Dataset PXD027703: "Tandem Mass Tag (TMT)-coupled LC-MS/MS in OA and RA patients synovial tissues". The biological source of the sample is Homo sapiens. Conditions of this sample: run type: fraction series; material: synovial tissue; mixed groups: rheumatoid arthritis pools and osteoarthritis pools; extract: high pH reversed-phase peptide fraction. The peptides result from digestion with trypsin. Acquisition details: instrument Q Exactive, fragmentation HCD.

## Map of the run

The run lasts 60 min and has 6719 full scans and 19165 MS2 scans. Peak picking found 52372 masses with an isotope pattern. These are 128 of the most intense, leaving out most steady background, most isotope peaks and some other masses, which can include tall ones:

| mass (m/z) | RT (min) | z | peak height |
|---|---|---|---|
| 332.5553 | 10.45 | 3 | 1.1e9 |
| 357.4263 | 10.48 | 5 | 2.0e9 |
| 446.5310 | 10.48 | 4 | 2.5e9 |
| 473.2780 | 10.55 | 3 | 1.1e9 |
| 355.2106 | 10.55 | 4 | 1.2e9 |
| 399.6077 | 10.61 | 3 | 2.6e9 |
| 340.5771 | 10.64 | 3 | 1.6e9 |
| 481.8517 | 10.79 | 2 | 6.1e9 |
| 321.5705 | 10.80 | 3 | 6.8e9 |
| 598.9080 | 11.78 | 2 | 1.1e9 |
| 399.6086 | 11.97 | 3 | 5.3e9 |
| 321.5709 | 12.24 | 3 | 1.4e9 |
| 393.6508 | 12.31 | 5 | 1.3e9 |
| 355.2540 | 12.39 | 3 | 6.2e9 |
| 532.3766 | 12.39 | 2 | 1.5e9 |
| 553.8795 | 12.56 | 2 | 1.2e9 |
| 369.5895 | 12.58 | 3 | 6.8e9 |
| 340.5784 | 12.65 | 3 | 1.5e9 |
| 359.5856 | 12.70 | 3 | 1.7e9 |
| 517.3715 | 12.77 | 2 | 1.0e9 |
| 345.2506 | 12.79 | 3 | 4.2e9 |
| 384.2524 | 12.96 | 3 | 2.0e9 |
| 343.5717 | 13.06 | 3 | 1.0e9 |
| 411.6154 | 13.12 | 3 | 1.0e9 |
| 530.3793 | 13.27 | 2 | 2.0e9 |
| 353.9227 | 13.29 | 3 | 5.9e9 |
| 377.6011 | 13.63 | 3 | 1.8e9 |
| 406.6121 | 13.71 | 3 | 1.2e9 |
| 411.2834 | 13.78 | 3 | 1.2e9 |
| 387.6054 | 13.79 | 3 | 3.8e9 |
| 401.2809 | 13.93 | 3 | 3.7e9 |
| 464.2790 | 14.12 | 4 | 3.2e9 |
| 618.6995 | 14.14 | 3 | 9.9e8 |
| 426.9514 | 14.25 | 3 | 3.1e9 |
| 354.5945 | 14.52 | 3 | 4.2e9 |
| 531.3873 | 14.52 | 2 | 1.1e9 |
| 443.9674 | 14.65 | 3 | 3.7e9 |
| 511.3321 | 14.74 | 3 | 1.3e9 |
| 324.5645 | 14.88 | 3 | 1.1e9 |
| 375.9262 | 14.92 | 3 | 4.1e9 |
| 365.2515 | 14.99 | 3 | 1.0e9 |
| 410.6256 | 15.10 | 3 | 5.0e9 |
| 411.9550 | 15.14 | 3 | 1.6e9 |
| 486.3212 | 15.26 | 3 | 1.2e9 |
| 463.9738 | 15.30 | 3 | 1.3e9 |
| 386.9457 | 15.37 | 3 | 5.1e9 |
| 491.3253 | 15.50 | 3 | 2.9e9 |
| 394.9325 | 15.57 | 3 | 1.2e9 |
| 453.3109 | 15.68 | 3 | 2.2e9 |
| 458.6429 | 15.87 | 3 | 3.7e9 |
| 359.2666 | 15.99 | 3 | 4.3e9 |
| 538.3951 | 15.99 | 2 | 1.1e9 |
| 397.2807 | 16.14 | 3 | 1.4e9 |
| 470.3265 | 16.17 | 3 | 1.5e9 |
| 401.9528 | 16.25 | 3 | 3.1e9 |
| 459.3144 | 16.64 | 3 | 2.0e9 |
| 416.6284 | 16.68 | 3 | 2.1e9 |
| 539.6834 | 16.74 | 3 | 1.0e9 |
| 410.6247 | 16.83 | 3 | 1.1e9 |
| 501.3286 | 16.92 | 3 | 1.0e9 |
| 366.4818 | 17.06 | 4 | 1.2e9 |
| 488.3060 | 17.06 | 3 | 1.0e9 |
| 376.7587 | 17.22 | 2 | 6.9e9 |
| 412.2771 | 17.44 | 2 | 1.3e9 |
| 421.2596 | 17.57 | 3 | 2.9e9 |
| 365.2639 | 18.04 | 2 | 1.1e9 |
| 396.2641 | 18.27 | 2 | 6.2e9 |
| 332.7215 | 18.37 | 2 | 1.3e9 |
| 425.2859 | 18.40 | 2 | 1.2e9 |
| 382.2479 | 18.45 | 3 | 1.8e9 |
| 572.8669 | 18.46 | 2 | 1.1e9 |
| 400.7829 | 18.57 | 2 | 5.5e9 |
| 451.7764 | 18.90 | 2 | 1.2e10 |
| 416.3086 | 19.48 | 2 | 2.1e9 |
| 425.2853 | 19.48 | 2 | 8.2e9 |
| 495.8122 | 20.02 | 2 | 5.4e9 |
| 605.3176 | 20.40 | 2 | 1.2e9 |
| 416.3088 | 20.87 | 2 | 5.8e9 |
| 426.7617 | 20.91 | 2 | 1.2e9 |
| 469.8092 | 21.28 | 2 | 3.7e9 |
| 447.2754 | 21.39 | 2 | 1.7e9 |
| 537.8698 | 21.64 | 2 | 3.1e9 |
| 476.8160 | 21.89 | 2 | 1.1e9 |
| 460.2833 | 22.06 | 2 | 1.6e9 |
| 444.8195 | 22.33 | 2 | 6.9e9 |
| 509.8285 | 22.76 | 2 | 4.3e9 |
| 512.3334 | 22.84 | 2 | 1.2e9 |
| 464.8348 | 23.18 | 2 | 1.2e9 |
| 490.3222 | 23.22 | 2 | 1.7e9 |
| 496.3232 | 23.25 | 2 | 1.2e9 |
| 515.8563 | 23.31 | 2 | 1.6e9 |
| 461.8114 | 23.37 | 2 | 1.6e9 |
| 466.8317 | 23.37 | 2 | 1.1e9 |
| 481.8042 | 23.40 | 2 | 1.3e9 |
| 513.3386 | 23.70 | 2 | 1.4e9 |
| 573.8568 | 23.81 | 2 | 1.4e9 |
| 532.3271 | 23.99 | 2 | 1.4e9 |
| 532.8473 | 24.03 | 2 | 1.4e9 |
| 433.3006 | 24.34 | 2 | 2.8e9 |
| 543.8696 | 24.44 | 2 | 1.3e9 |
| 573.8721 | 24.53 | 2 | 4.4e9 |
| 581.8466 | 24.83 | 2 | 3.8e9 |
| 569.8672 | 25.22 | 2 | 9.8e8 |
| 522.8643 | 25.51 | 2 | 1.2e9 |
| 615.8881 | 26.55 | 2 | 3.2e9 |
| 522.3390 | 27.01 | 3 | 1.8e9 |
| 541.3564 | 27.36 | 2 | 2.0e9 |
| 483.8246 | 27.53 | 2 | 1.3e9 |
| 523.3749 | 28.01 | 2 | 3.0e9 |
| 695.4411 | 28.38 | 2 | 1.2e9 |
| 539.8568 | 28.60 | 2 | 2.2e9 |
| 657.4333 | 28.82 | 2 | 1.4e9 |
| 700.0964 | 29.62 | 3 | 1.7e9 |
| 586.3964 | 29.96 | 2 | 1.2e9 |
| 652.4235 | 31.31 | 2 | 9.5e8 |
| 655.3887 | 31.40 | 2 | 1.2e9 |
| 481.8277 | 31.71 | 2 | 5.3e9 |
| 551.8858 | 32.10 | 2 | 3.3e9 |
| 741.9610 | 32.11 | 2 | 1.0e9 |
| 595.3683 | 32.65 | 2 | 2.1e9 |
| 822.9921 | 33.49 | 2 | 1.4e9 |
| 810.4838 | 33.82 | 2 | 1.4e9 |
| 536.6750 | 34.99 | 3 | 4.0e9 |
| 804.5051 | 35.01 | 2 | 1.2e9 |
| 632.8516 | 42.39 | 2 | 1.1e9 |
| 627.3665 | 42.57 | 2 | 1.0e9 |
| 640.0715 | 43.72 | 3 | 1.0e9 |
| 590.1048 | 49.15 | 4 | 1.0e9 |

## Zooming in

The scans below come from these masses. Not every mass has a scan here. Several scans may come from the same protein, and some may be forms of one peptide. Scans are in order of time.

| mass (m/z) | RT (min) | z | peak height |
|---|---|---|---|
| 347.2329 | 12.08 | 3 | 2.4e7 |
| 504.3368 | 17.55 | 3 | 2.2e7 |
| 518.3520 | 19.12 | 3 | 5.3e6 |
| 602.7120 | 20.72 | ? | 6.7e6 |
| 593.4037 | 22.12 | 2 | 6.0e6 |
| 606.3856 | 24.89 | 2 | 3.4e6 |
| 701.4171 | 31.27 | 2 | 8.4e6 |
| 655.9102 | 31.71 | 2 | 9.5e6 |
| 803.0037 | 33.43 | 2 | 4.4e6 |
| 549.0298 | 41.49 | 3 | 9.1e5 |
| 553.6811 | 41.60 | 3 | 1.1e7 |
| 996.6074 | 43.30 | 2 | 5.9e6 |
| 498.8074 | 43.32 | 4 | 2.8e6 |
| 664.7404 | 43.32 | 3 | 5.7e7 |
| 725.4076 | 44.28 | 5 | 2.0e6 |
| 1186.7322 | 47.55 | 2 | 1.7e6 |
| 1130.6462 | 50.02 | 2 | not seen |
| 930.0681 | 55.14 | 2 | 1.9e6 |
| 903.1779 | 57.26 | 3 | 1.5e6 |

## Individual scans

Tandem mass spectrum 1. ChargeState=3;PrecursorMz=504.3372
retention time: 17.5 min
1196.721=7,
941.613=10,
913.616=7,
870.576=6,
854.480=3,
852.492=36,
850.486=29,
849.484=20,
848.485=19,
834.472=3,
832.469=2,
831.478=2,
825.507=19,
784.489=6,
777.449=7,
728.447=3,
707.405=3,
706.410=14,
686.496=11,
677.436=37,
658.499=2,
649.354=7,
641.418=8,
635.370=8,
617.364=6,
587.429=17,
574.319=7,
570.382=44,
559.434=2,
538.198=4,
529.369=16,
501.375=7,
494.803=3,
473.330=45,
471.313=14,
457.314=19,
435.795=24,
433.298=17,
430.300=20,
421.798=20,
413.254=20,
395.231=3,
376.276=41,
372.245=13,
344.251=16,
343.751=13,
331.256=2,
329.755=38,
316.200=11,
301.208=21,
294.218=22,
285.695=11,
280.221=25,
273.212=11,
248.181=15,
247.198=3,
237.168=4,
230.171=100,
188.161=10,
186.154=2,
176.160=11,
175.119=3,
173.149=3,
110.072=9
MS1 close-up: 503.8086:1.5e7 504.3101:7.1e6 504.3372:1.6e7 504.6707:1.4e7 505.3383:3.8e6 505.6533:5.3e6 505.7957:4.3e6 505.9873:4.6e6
Fragment annotation: 376.276 is y1 +K(tmt); 473.330 is y2 +P; 237.168 is y2(2+); 570.382 is y3 +P; 285.695 is y3(2+); 641.418 is y4 +A; 728.447 is y5 +S; 825.507 is y6 +P; 413.254 is y6(2+); 587.429 is b1 +(tmt)-K(tmt); 294.218 is b1(2+); 686.496 is b2 +V; 343.751 is b2(2+); 870.576 is b4 +PS; 435.795 is b4(2+); 941.613 is b5 +A; 471.313 is b5(2+); 559.434 is a1; 658.499 is a2; 230.171 is cleaved tag
Best match: (tmt)-K(tmt)VPSAPPK(tmt) 99%

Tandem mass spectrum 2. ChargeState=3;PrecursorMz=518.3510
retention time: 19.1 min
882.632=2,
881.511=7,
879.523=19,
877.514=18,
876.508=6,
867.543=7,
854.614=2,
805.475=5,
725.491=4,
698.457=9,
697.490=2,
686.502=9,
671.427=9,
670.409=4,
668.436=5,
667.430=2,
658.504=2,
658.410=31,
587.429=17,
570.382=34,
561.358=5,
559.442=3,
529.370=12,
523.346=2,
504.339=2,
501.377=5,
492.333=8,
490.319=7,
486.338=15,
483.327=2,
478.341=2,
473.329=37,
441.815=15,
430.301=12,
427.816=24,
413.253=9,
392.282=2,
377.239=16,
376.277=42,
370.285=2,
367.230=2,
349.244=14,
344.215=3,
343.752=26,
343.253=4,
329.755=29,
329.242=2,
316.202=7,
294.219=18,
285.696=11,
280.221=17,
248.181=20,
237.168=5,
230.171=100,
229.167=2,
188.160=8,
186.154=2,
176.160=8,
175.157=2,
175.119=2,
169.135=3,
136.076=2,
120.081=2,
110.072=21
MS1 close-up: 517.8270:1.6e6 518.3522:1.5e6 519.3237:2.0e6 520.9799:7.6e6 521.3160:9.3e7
Fragment annotation: 376.277 is y1 +K(tmt); 473.329 is y2 +P; 237.168 is y2(2+); 570.382 is y3 +P; 285.696 is y3(2+); 671.427 is y4 +T; 867.543 is y6 +PV; 587.429 is b1 +(tmt)-K(tmt); 294.219 is b1(2+); 686.502 is b2 +V; 343.752 is b2(2+); 392.282 is b3(2+) +P; 882.632 is b4 +V; 441.815 is b4(2+); 492.333 is b5(2+) +T; 377.239 is y5-17(2+); 483.327 is b5-18(2+); 559.442 is a1; 658.504 is a2; 230.171 is cleaved tag
Best match: (tmt)-K(tmt)VPVTPPK(tmt) 99%

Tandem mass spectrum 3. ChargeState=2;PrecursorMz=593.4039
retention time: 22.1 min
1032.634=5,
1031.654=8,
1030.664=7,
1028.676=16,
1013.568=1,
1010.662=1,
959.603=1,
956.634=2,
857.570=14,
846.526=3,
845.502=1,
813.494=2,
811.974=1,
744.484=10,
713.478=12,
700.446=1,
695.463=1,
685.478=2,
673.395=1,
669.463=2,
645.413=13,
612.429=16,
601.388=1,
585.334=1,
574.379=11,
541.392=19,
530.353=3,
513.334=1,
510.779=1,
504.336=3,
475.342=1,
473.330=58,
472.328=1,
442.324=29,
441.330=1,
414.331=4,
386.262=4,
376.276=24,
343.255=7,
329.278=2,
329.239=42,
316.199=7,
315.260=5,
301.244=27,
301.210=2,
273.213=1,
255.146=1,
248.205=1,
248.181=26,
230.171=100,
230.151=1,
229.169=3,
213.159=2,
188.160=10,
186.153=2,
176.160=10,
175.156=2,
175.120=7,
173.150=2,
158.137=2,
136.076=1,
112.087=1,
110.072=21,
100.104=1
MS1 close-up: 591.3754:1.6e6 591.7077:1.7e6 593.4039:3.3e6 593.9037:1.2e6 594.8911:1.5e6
Fragment annotation: 376.276 is y1 +K(tmt); 473.330 is y2 +P; 574.379 is y3 +T; 645.413 is y4 +A; 744.484 is y5 +V; 857.570 is y6 +I; 329.239 is b1 +(tmt)-V; 442.324 is b2 +I; 541.392 is b3 +V; 612.429 is b4 +A; 713.478 is b5 +T; 695.463 is b5-18; 301.244 is a1; 414.331 is a2; 685.478 is a5; 213.159 is internal IV; 230.171 is cleaved tag
Best match: (tmt)-VIVATPK(tmt) 99%

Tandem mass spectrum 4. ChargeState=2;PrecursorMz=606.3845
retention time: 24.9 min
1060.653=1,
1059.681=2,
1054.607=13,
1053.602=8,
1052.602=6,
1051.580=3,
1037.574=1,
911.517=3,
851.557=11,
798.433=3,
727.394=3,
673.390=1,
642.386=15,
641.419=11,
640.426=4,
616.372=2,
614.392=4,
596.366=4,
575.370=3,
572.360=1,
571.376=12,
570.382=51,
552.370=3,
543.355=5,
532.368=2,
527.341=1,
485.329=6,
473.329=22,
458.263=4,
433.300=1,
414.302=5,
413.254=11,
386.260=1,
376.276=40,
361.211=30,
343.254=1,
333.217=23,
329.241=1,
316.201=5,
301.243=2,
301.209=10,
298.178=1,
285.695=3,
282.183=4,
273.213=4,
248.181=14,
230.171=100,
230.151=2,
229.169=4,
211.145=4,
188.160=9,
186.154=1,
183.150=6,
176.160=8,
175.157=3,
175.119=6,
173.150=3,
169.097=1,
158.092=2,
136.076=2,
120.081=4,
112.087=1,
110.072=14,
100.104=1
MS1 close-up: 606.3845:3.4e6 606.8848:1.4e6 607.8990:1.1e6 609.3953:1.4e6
Fragment annotation: 376.276 is y1 +K(tmt); 473.329 is y2 +P; 570.382 is y3 +P; 641.419 is y4 +A; 851.557 is y6 +PL; 361.211 is b1 +(tmt)-M; 458.263 is b2 +P; 642.386 is b4 +LA; 552.370 is y3-18; 333.217 is a1; 543.355 is a3; 614.392 is a4; 282.183 is internal PLA; 230.171 is cleaved tag
Best match: (tmt)-MPLAPPK(tmt) 98%

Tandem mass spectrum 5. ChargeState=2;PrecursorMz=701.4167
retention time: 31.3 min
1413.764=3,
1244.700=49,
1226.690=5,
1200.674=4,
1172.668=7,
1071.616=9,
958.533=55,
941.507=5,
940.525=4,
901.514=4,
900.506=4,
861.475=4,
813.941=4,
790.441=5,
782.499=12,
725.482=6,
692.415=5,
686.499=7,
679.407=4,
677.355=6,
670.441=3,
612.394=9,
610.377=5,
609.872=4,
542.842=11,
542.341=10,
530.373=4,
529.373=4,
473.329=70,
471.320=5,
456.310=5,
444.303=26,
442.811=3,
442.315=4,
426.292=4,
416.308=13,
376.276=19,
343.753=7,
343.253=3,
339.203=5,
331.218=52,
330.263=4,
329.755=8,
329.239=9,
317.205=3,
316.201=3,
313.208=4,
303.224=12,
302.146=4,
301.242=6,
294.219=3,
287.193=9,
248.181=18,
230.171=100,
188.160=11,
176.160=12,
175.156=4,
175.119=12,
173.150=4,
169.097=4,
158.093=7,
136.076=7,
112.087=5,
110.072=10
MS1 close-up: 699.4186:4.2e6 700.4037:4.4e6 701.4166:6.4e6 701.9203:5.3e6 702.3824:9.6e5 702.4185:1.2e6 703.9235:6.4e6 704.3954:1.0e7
Fragment annotation: 175.119 is y1 +R; 677.355 is y7; 790.441 is y8 +L; 861.475 is y9 +A; 958.533 is y10 +P; 1071.616 is y11 +I; 331.218 is b1 +(tmt)-T; 444.303 is b2 +I; 612.394 is b4 +PA; 725.482 is b5 +L; 782.499 is b6 +G; 158.093 is y1-17; 302.146 is y3-17; 940.525 is y10-18; 941.507 is y10-17; 426.292 is b2-18; 303.224 is a1; 416.308 is a2; 692.415 is parent-18(2+); 339.203 is internal PALG; 112.087 is imm R-17; 230.171 is cleaved tag
Best match: (tmt)-TIPALGLSTSGR 99%

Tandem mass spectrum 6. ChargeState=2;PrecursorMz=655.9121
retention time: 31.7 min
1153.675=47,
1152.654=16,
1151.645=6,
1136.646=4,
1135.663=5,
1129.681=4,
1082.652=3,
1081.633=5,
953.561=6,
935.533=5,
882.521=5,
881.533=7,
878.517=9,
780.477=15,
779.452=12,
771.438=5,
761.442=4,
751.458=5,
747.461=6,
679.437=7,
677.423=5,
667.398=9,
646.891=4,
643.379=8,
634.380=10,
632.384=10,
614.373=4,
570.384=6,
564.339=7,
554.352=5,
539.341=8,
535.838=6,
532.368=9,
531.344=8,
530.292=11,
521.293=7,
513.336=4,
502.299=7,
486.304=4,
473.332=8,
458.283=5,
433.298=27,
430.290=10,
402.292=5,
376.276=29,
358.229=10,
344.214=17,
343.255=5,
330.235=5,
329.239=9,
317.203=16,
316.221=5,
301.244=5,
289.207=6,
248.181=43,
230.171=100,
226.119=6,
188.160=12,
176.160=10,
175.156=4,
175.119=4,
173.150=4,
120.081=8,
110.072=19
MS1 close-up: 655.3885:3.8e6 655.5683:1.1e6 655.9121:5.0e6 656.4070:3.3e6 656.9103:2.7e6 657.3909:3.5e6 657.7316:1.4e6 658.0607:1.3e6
Fragment annotation: 376.276 is y1 +K(tmt); 433.298 is y2 +G; 532.368 is y3 +V; 679.437 is y4 +F; 780.477 is y5 +T; 881.533 is y6 +T; 317.203 is b1 +(tmt)-S; 430.290 is b2 +L; 632.384 is b4 +TT; 779.452 is b5 +F; 878.517 is b6 +V; 935.533 is b7 +G; 614.373 is b4-18; 761.442 is b5-18; 289.207 is a1; 402.292 is a2; 751.458 is a5; 120.081 is imm F; 230.171 is cleaved tag
Best match: (tmt)-SLTTFVGK(tmt) 99%

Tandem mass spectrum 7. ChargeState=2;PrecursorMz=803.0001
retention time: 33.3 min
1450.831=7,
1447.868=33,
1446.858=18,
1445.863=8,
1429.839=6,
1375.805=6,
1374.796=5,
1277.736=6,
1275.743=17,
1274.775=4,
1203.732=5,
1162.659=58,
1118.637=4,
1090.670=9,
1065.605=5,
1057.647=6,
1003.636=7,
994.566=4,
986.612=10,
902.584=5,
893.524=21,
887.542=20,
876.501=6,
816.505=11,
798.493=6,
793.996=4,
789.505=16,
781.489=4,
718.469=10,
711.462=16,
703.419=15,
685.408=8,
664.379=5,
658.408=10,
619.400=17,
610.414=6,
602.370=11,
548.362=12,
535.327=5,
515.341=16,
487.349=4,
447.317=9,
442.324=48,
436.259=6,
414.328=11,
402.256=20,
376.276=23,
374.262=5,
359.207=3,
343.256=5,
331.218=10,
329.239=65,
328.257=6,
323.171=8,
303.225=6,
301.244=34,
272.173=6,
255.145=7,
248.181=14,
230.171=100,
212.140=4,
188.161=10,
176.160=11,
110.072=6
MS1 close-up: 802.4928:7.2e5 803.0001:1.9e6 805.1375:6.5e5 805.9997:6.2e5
Fragment annotation: 376.276 is y1 +K(tmt); 447.317 is y2 +A; 548.362 is y3 +T; 619.400 is y4 +A; 718.469 is y5 +V; 789.505 is y6 +A; 902.584 is y7 +I; 1003.636 is y8 +T; 1090.670 is y9 +S; 331.218 is b1 +(tmt)-T; 402.256 is b2 +A; 515.341 is b3 +L; 602.370 is b4 +S; 703.419 is b5 +T; 816.505 is b6 +I; 887.542 is b7 +A; 986.612 is b8 +V; 1057.647 is b9 +A; 685.408 is b5-18; 798.493 is b6-18; 303.225 is a1; 374.262 is a2; 487.349 is a3; 793.996 is parent-18(2+); 230.171 is cleaved tag
Best match: (tmt)-TALSTIAVATAK(tmt) 90%

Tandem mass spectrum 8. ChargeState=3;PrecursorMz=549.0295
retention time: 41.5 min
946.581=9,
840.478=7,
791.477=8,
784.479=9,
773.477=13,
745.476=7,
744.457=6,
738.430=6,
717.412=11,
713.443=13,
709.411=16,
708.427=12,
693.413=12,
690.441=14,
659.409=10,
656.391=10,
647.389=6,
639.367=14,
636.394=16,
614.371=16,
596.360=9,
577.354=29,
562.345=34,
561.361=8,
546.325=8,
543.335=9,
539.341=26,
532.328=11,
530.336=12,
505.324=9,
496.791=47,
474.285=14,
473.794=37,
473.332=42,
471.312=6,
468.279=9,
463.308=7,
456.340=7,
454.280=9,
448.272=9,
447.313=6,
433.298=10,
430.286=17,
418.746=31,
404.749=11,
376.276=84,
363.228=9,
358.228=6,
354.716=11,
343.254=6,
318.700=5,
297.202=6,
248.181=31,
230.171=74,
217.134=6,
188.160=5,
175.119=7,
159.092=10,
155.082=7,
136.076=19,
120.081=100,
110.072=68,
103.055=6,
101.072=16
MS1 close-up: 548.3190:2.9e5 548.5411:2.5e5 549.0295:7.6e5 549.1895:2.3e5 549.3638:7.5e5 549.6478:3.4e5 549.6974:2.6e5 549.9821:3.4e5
Fragment annotation: 376.276 is y1 +K(tmt); 473.332 is y2 +P; 946.581 is b4; 473.794 is b4(2+); 530.336 is b5(2+) +L; 230.171 is cleaved tag
Best match: (tmt)-K(tmt)LMDLLPK(tmt) 98%

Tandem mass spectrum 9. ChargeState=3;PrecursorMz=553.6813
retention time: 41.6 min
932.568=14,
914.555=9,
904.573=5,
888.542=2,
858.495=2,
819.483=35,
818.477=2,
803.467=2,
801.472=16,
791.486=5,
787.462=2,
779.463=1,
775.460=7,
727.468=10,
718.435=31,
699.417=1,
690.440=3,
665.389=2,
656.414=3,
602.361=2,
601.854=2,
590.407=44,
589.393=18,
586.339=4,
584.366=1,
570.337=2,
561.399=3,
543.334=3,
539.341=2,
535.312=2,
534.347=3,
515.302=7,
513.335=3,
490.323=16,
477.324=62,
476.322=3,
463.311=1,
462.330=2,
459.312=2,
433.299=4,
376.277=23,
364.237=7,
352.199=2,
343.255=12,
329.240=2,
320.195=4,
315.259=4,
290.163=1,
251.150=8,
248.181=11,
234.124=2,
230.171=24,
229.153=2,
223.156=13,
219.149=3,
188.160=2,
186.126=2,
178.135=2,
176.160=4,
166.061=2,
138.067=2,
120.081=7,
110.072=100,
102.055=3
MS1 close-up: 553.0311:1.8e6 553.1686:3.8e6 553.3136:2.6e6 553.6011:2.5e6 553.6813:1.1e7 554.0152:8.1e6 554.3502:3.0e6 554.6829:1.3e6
Fragment annotation: 376.277 is y1 +K(tmt); 477.324 is y2 +T; 590.407 is y3 +I; 727.468 is y4 +H; 364.237 is y4(2+); 343.255 is b1 +(tmt)-L; 490.323 is b2 +F; 589.393 is b3 +V; 718.435 is b4 +E; 819.483 is b5 +T; 932.568 is b6 +L; 535.312 is b7(2+) +H; 459.312 is y2-18; 801.472 is b5-18; 914.555 is b6-18; 315.259 is a1; 462.330 is a2; 561.399 is a3; 690.440 is a4; 791.486 is a5; 904.573 is a6; 223.156 is internal LH-28; 251.150 is internal LH; 352.199 is internal TLH; 102.055 is imm E; 110.072 is imm H; 120.081 is imm F; 230.171 is cleaved tag
Best match: (tmt)-LFVETLHITK(tmt) 99%

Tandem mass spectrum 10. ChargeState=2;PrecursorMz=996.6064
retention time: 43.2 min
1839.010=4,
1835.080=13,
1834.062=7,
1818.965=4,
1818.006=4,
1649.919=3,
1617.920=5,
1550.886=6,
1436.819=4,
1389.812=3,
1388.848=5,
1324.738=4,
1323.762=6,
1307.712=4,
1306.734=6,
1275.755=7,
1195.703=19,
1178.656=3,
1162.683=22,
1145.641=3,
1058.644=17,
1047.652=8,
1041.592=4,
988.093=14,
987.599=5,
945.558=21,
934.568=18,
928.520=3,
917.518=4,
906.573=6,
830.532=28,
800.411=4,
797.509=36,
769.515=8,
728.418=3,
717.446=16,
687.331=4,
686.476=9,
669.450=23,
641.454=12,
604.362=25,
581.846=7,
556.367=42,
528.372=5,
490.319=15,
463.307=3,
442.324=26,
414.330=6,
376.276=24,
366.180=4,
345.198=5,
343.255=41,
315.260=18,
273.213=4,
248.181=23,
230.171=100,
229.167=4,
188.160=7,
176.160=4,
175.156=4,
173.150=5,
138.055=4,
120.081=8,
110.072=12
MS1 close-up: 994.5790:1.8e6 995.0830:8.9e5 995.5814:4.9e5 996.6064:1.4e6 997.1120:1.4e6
Fragment annotation: 376.276 is y1 +K(tmt); 490.319 is y2 +N; 604.362 is y3 +N; 717.446 is y4 +L; 830.532 is y5 +L; 945.558 is y6 +D; 1058.644 is y7 +L; 1195.703 is y8 +H; 1323.762 is y9 +Q; 1550.886 is y11 +NL; 343.255 is b1 +(tmt)-L; 442.324 is b2 +V; 556.367 is b3 +N; 669.450 is b4 +L; 797.509 is b5 +Q; 934.568 is b6 +H; 1047.652 is b7 +L; 1162.683 is b8 +D; 581.846 is b8(2+); 1275.755 is b9 +L; 1388.848 is b10 +L; 1306.734 is y9-17; 315.260 is a1; 414.330 is a2; 528.372 is a3; 641.454 is a4; 769.515 is a5; 906.573 is a6; 987.599 is parent-18(2+); 988.093 is parent-17(2+); 366.180 is internal HLD; 110.072 is imm H; 230.171 is cleaved tag
Best match: (tmt)-LVNLQHLDLLNNK(tmt) 99%

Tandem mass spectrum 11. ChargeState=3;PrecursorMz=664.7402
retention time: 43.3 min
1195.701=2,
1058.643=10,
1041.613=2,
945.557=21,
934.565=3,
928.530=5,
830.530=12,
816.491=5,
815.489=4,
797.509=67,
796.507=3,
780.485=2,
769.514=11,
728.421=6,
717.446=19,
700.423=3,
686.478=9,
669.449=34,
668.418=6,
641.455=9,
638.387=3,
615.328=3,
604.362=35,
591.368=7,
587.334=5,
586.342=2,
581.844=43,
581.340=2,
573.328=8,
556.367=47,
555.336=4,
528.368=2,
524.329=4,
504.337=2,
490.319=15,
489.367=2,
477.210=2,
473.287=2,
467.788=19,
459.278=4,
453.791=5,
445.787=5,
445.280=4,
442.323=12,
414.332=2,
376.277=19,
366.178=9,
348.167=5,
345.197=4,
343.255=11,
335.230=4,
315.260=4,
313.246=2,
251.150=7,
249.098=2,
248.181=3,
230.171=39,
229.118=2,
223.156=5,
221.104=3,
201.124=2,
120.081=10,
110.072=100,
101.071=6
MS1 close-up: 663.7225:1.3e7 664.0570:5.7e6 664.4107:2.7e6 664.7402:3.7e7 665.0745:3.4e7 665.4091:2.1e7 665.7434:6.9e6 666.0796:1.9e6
Same neutral mass as scan 10, in a different charge state and at about the same time. Shared peaks include that scan's y1, y2, y3, y4, y5, y6, y7 and y8.
Fragment annotation: 376.277 is y1 +K(tmt); 490.319 is y2 +N; 604.362 is y3 +N; 717.446 is y4 +L; 830.530 is y5 +L; 945.557 is y6 +D; 473.287 is y6(2+); 1058.643 is y7 +L; 1195.701 is y8 +H; 343.255 is b1 +(tmt)-L; 442.323 is b2 +V; 556.367 is b3 +N; 669.449 is b4 +L; 797.509 is b5 +Q; 934.565 is b6 +H; 467.788 is b6(2+); 524.329 is b7(2+) +L; 581.844 is b8(2+) +D; 638.387 is b9(2+) +L; 587.334 is y3-17; 700.423 is y4-17; 928.530 is y6-17; 1041.613 is y7-17; 780.485 is b5-17; 459.278 is b6-17(2+); 573.328 is b8-17(2+); 315.260 is a1; 414.332 is a2; 528.368 is a3; 641.455 is a4; 769.514 is a5; 201.124 is internal LD-28; 223.156 is internal HL-28; 229.118 is internal LD; 251.150 is internal HL; 366.178 is internal HLD; 101.071 is imm Q; 110.072 is imm H; 230.171 is cleaved tag
Best match: (tmt)-LVNLQHLDLLNNK(tmt) 99%

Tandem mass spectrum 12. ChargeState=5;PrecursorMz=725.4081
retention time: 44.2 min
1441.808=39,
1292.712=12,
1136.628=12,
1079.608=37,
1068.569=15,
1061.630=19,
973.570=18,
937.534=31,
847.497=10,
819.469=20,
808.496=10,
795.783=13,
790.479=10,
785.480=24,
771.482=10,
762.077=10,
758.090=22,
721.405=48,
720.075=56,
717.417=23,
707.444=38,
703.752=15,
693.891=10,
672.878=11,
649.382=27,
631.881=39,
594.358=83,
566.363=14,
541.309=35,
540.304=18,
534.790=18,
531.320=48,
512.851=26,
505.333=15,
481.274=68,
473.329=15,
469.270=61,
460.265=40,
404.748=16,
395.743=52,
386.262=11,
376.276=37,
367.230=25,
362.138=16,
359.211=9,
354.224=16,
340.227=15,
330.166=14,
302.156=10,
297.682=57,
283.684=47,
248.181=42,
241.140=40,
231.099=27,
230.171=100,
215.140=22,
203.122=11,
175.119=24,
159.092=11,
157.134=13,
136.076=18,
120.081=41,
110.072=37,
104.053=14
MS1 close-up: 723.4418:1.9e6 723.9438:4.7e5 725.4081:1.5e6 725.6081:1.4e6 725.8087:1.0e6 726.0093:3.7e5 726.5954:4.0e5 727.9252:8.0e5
Fragment annotation: 175.119 is y1 +R; 541.309 is y5; 1061.630 is y7 +YK(tmt); 531.320 is y7(2+); 672.878 is y10(2+) +PAD; 1441.808 is y11 +P; 721.405 is y11(2+); 973.570 is y13(2+) +FK(tmt); 649.382 is y13(3+); 1079.608 is y15(2+) +PD; 720.075 is y15(3+); 1136.628 is y16(2+) +N; 758.090 is y16(3+); 795.783 is y17(3+) +L; 819.469 is y18(3+) +A; 367.230 is b1 +(tmt)-H; 481.274 is b2 +N; 241.140 is b2(2+); 594.358 is b3 +L; 297.682 is b3(2+); 707.444 is b4 +I; 354.224 is b4(2+); 808.496 is b5 +T; 404.748 is b5(2+); 937.534 is b6 +E; 469.270 is b6(2+); 1068.569 is b7 +M; 534.790 is b7(2+); 790.479 is b5-18; 395.743 is b5-18(2+); 460.265 is b6-18(2+); 566.363 is a3; 215.140 is internal IT; 231.099 is internal TE; 302.156 is internal MVA; 362.138 is internal TEM; 505.333 is internal FK(tmt); 717.417 is internal PDFK(tmt); 104.053 is imm M; 110.072 is imm H; 120.081 is imm F; 136.076 is imm Y; 230.171 is cleaved tag
Best match: (tmt)-HNLITEMVALNPDFK(tmt)PPADYK(tmt)PPATR 99%

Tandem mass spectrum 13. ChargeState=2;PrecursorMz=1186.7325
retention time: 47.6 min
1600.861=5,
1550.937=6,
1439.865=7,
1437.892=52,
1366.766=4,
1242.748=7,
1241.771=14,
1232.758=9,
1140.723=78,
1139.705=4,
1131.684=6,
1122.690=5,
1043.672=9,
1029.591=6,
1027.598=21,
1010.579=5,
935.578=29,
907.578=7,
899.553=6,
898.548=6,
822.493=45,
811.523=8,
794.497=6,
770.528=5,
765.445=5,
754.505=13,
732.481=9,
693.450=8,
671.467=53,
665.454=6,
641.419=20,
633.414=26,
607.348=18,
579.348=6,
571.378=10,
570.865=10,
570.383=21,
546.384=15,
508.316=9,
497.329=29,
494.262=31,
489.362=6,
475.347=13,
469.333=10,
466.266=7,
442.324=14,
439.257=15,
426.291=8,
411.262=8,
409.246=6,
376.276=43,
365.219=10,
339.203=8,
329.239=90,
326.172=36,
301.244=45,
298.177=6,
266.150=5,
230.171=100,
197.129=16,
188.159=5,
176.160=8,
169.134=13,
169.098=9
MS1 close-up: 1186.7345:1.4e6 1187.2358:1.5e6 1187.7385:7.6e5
Fragment annotation: 376.276 is y1 +K(tmt); 489.362 is y2 +L; 546.384 is y3 +G; 633.414 is y4 +S; 732.481 is y5 +V; 1043.672 is y8 +PTL; 1140.723 is y9 +P; 570.865 is y9(2+); 1241.771 is y10 +T; 1437.892 is y12 +PV; 329.239 is b1 +(tmt)-V; 426.291 is b2 +P; 497.329 is b3 +A; 693.450 is b5 +PV; 822.493 is b6 +E; 935.578 is b7 +I; 1232.758 is b10 +PVT; 301.244 is a1; 469.333 is a3; 665.454 is a5; 794.497 is a6; 907.578 is a7; 169.098 is internal PA; 169.134 is internal PV-28; 197.129 is internal PV; 266.150 is internal PAP; 298.177 is internal PVT; 326.172 is internal PVE; 365.219 is internal PAPV; 409.246 is internal PPTL; 411.262 is internal IPVT; 439.257 is internal PVEI; 494.262 is internal PAPVE; 508.316 is internal PPTLV; 607.348 is internal PAPVEI; 230.171 is cleaved tag
Best match: (tmt)-VPAPVEIPVTPPTLVSGLK(tmt) 99%

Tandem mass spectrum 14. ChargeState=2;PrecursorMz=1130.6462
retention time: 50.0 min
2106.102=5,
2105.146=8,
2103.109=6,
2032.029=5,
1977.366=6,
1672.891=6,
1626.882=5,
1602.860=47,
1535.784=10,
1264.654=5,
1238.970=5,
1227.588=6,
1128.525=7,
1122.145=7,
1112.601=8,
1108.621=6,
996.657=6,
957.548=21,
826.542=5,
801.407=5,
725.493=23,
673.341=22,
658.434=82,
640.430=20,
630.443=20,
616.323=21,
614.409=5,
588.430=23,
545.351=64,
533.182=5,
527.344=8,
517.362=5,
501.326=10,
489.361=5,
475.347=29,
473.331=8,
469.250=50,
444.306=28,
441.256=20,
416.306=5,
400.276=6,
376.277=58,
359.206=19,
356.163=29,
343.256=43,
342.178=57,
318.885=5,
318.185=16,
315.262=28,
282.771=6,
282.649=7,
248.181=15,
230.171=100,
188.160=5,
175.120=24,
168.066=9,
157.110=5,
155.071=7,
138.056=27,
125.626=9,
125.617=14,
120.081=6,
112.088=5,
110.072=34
Fragment annotation: 376.277 is y1 +K(tmt); 475.347 is y2 +V; 588.430 is y3 +L; 725.493 is y4 +H; 826.542 is y5 +T; 996.657 is y7 +GL; 1602.860 is y12; 343.256 is b1 +(tmt)-L; 444.306 is b2 +T; 545.351 is b3 +T; 658.434 is b4 +L; 957.548 is b7 +PSD; 1264.654 is b9 +FC(cam); 1535.784 is b12 +GLT; 1672.891 is b13 +H; 527.344 is b3-18; 640.430 is b4-18; 315.262 is a1; 416.306 is a2; 517.362 is a3; 630.443 is a4; 1122.145 is parent-17(2+); 110.072 is imm H; 120.081 is imm F; 230.171 is cleaved tag
Best match: (tmt)-LTTLPSDFC(cam)GLTHLVK(tmt) 99%

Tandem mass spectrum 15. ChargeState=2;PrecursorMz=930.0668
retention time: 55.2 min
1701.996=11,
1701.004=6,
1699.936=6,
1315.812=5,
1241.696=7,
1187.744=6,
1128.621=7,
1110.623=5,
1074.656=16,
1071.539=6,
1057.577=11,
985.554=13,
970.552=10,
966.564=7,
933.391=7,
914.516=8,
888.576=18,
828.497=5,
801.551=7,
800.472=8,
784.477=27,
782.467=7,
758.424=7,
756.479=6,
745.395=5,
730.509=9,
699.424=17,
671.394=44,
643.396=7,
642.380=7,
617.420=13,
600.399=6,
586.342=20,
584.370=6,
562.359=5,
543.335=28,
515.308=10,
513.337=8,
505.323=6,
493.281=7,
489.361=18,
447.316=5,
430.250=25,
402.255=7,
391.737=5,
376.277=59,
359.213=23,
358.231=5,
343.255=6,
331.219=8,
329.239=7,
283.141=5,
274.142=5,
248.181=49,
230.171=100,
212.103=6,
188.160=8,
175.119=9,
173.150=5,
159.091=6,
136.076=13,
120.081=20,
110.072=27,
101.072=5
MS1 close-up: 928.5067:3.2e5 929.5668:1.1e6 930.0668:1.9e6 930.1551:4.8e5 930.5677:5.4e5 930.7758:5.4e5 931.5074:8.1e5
Fragment annotation: 376.277 is y1 +K(tmt); 489.361 is y2 +L; 617.420 is y3 +Q; 730.509 is y4 +L; 801.551 is y5 +A; 888.576 is y6 +S; 1074.656 is y7 +W; 1187.744 is y8 +L; 1315.812 is y9 +Q; 359.213 is b1 +(tmt)-E; 430.250 is b2 +A; 543.335 is b3 +L; 671.394 is b4 +Q; 784.477 is b5 +L; 970.552 is b6 +W; 1057.577 is b7 +S; 1128.621 is b8 +A; 1241.696 is b9 +L; 600.399 is y3-17; 1110.623 is b8-18; 331.219 is a1; 402.255 is a2; 643.396 is a4; 756.479 is a5; 101.072 is imm Q; 159.091 is imm W; 230.171 is cleaved tag
Best match: (tmt)-EALQLWSALQLK(tmt) at M+1 99%

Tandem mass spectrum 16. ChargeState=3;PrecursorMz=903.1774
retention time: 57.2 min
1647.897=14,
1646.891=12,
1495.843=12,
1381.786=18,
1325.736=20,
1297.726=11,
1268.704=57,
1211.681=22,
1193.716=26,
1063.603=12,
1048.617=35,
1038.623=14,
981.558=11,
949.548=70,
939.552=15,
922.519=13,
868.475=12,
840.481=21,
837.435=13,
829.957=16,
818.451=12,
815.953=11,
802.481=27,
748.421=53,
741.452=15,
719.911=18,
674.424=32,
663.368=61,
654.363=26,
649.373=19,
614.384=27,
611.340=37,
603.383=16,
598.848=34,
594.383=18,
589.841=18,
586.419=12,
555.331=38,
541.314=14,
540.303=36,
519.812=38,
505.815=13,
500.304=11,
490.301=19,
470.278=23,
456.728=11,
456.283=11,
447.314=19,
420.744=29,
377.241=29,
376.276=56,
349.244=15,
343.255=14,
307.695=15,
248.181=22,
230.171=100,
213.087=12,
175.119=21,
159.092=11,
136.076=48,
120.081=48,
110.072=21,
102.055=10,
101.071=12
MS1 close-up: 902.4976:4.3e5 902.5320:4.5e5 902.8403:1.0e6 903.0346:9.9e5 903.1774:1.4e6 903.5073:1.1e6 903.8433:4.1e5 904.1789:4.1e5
Fragment annotation: none
Best match: unidentified

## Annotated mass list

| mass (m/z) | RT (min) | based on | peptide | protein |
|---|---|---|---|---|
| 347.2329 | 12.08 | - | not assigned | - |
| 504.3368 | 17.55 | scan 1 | (tmt)-K(tmt)VPSAPPK(tmt) | a variant or close relative of TTN |
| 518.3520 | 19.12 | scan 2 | (tmt)-K(tmt)VPVTPPK(tmt) | a variant or close relative of TTN |
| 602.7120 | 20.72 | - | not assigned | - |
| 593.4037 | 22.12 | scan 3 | (tmt)-VIVATPK(tmt) | TTN |
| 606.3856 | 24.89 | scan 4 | (tmt)-MPLAPPK(tmt) | a variant or close relative of TTN |
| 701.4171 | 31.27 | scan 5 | (tmt)-TIPALGLSTSGR | TTN |
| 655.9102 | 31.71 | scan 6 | (tmt)-SLTTFVGK(tmt) | TTN |
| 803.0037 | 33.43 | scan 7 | (tmt)-TALSTIAVATAK(tmt) | TTN |
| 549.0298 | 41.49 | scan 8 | (tmt)-K(tmt)LMDLLPK(tmt) | CPSF6 |
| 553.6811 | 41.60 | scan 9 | (tmt)-LFVETLHITK(tmt) | TTN |
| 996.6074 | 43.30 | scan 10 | (tmt)-LVNLQHLDLLNNK(tmt) | LRRC59 |
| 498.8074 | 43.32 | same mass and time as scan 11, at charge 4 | (tmt)-LVNLQHLDLLNNK(tmt) | LRRC59 |
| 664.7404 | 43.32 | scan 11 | (tmt)-LVNLQHLDLLNNK(tmt) | LRRC59 |
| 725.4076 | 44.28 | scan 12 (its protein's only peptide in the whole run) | (tmt)-HNLITEMVALNPDFK(tmt)PPADYK(tmt)PPATR | SF1 (rests on one peptide) |
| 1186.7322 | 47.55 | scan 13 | (tmt)-VPAPVEIPVTPPTLVSGLK(tmt) | TTN |
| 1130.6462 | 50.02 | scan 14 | (tmt)-LTTLPSDFC(cam)GLTHLVK(tmt) | LRRC59 |
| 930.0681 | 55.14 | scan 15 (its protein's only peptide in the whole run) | (tmt)-EALQLWSALQLK(tmt) at M+1 | FN3KRP (rests on one peptide) |
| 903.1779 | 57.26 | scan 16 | not assigned | - |

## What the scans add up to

- Scans 1, 2, 3, 4, 5, 6, 7, 9 and 13: 9 peptides of Titin (TTN, Q8WZ42) or of its close relatives.
- Scans 10, 11 and 14: 2 peptides of Leucine-rich repeat-containing protein 59 (LRRC59, Q96AG4). These scans cover residues 51-66 and 84-96 of its 307 residues.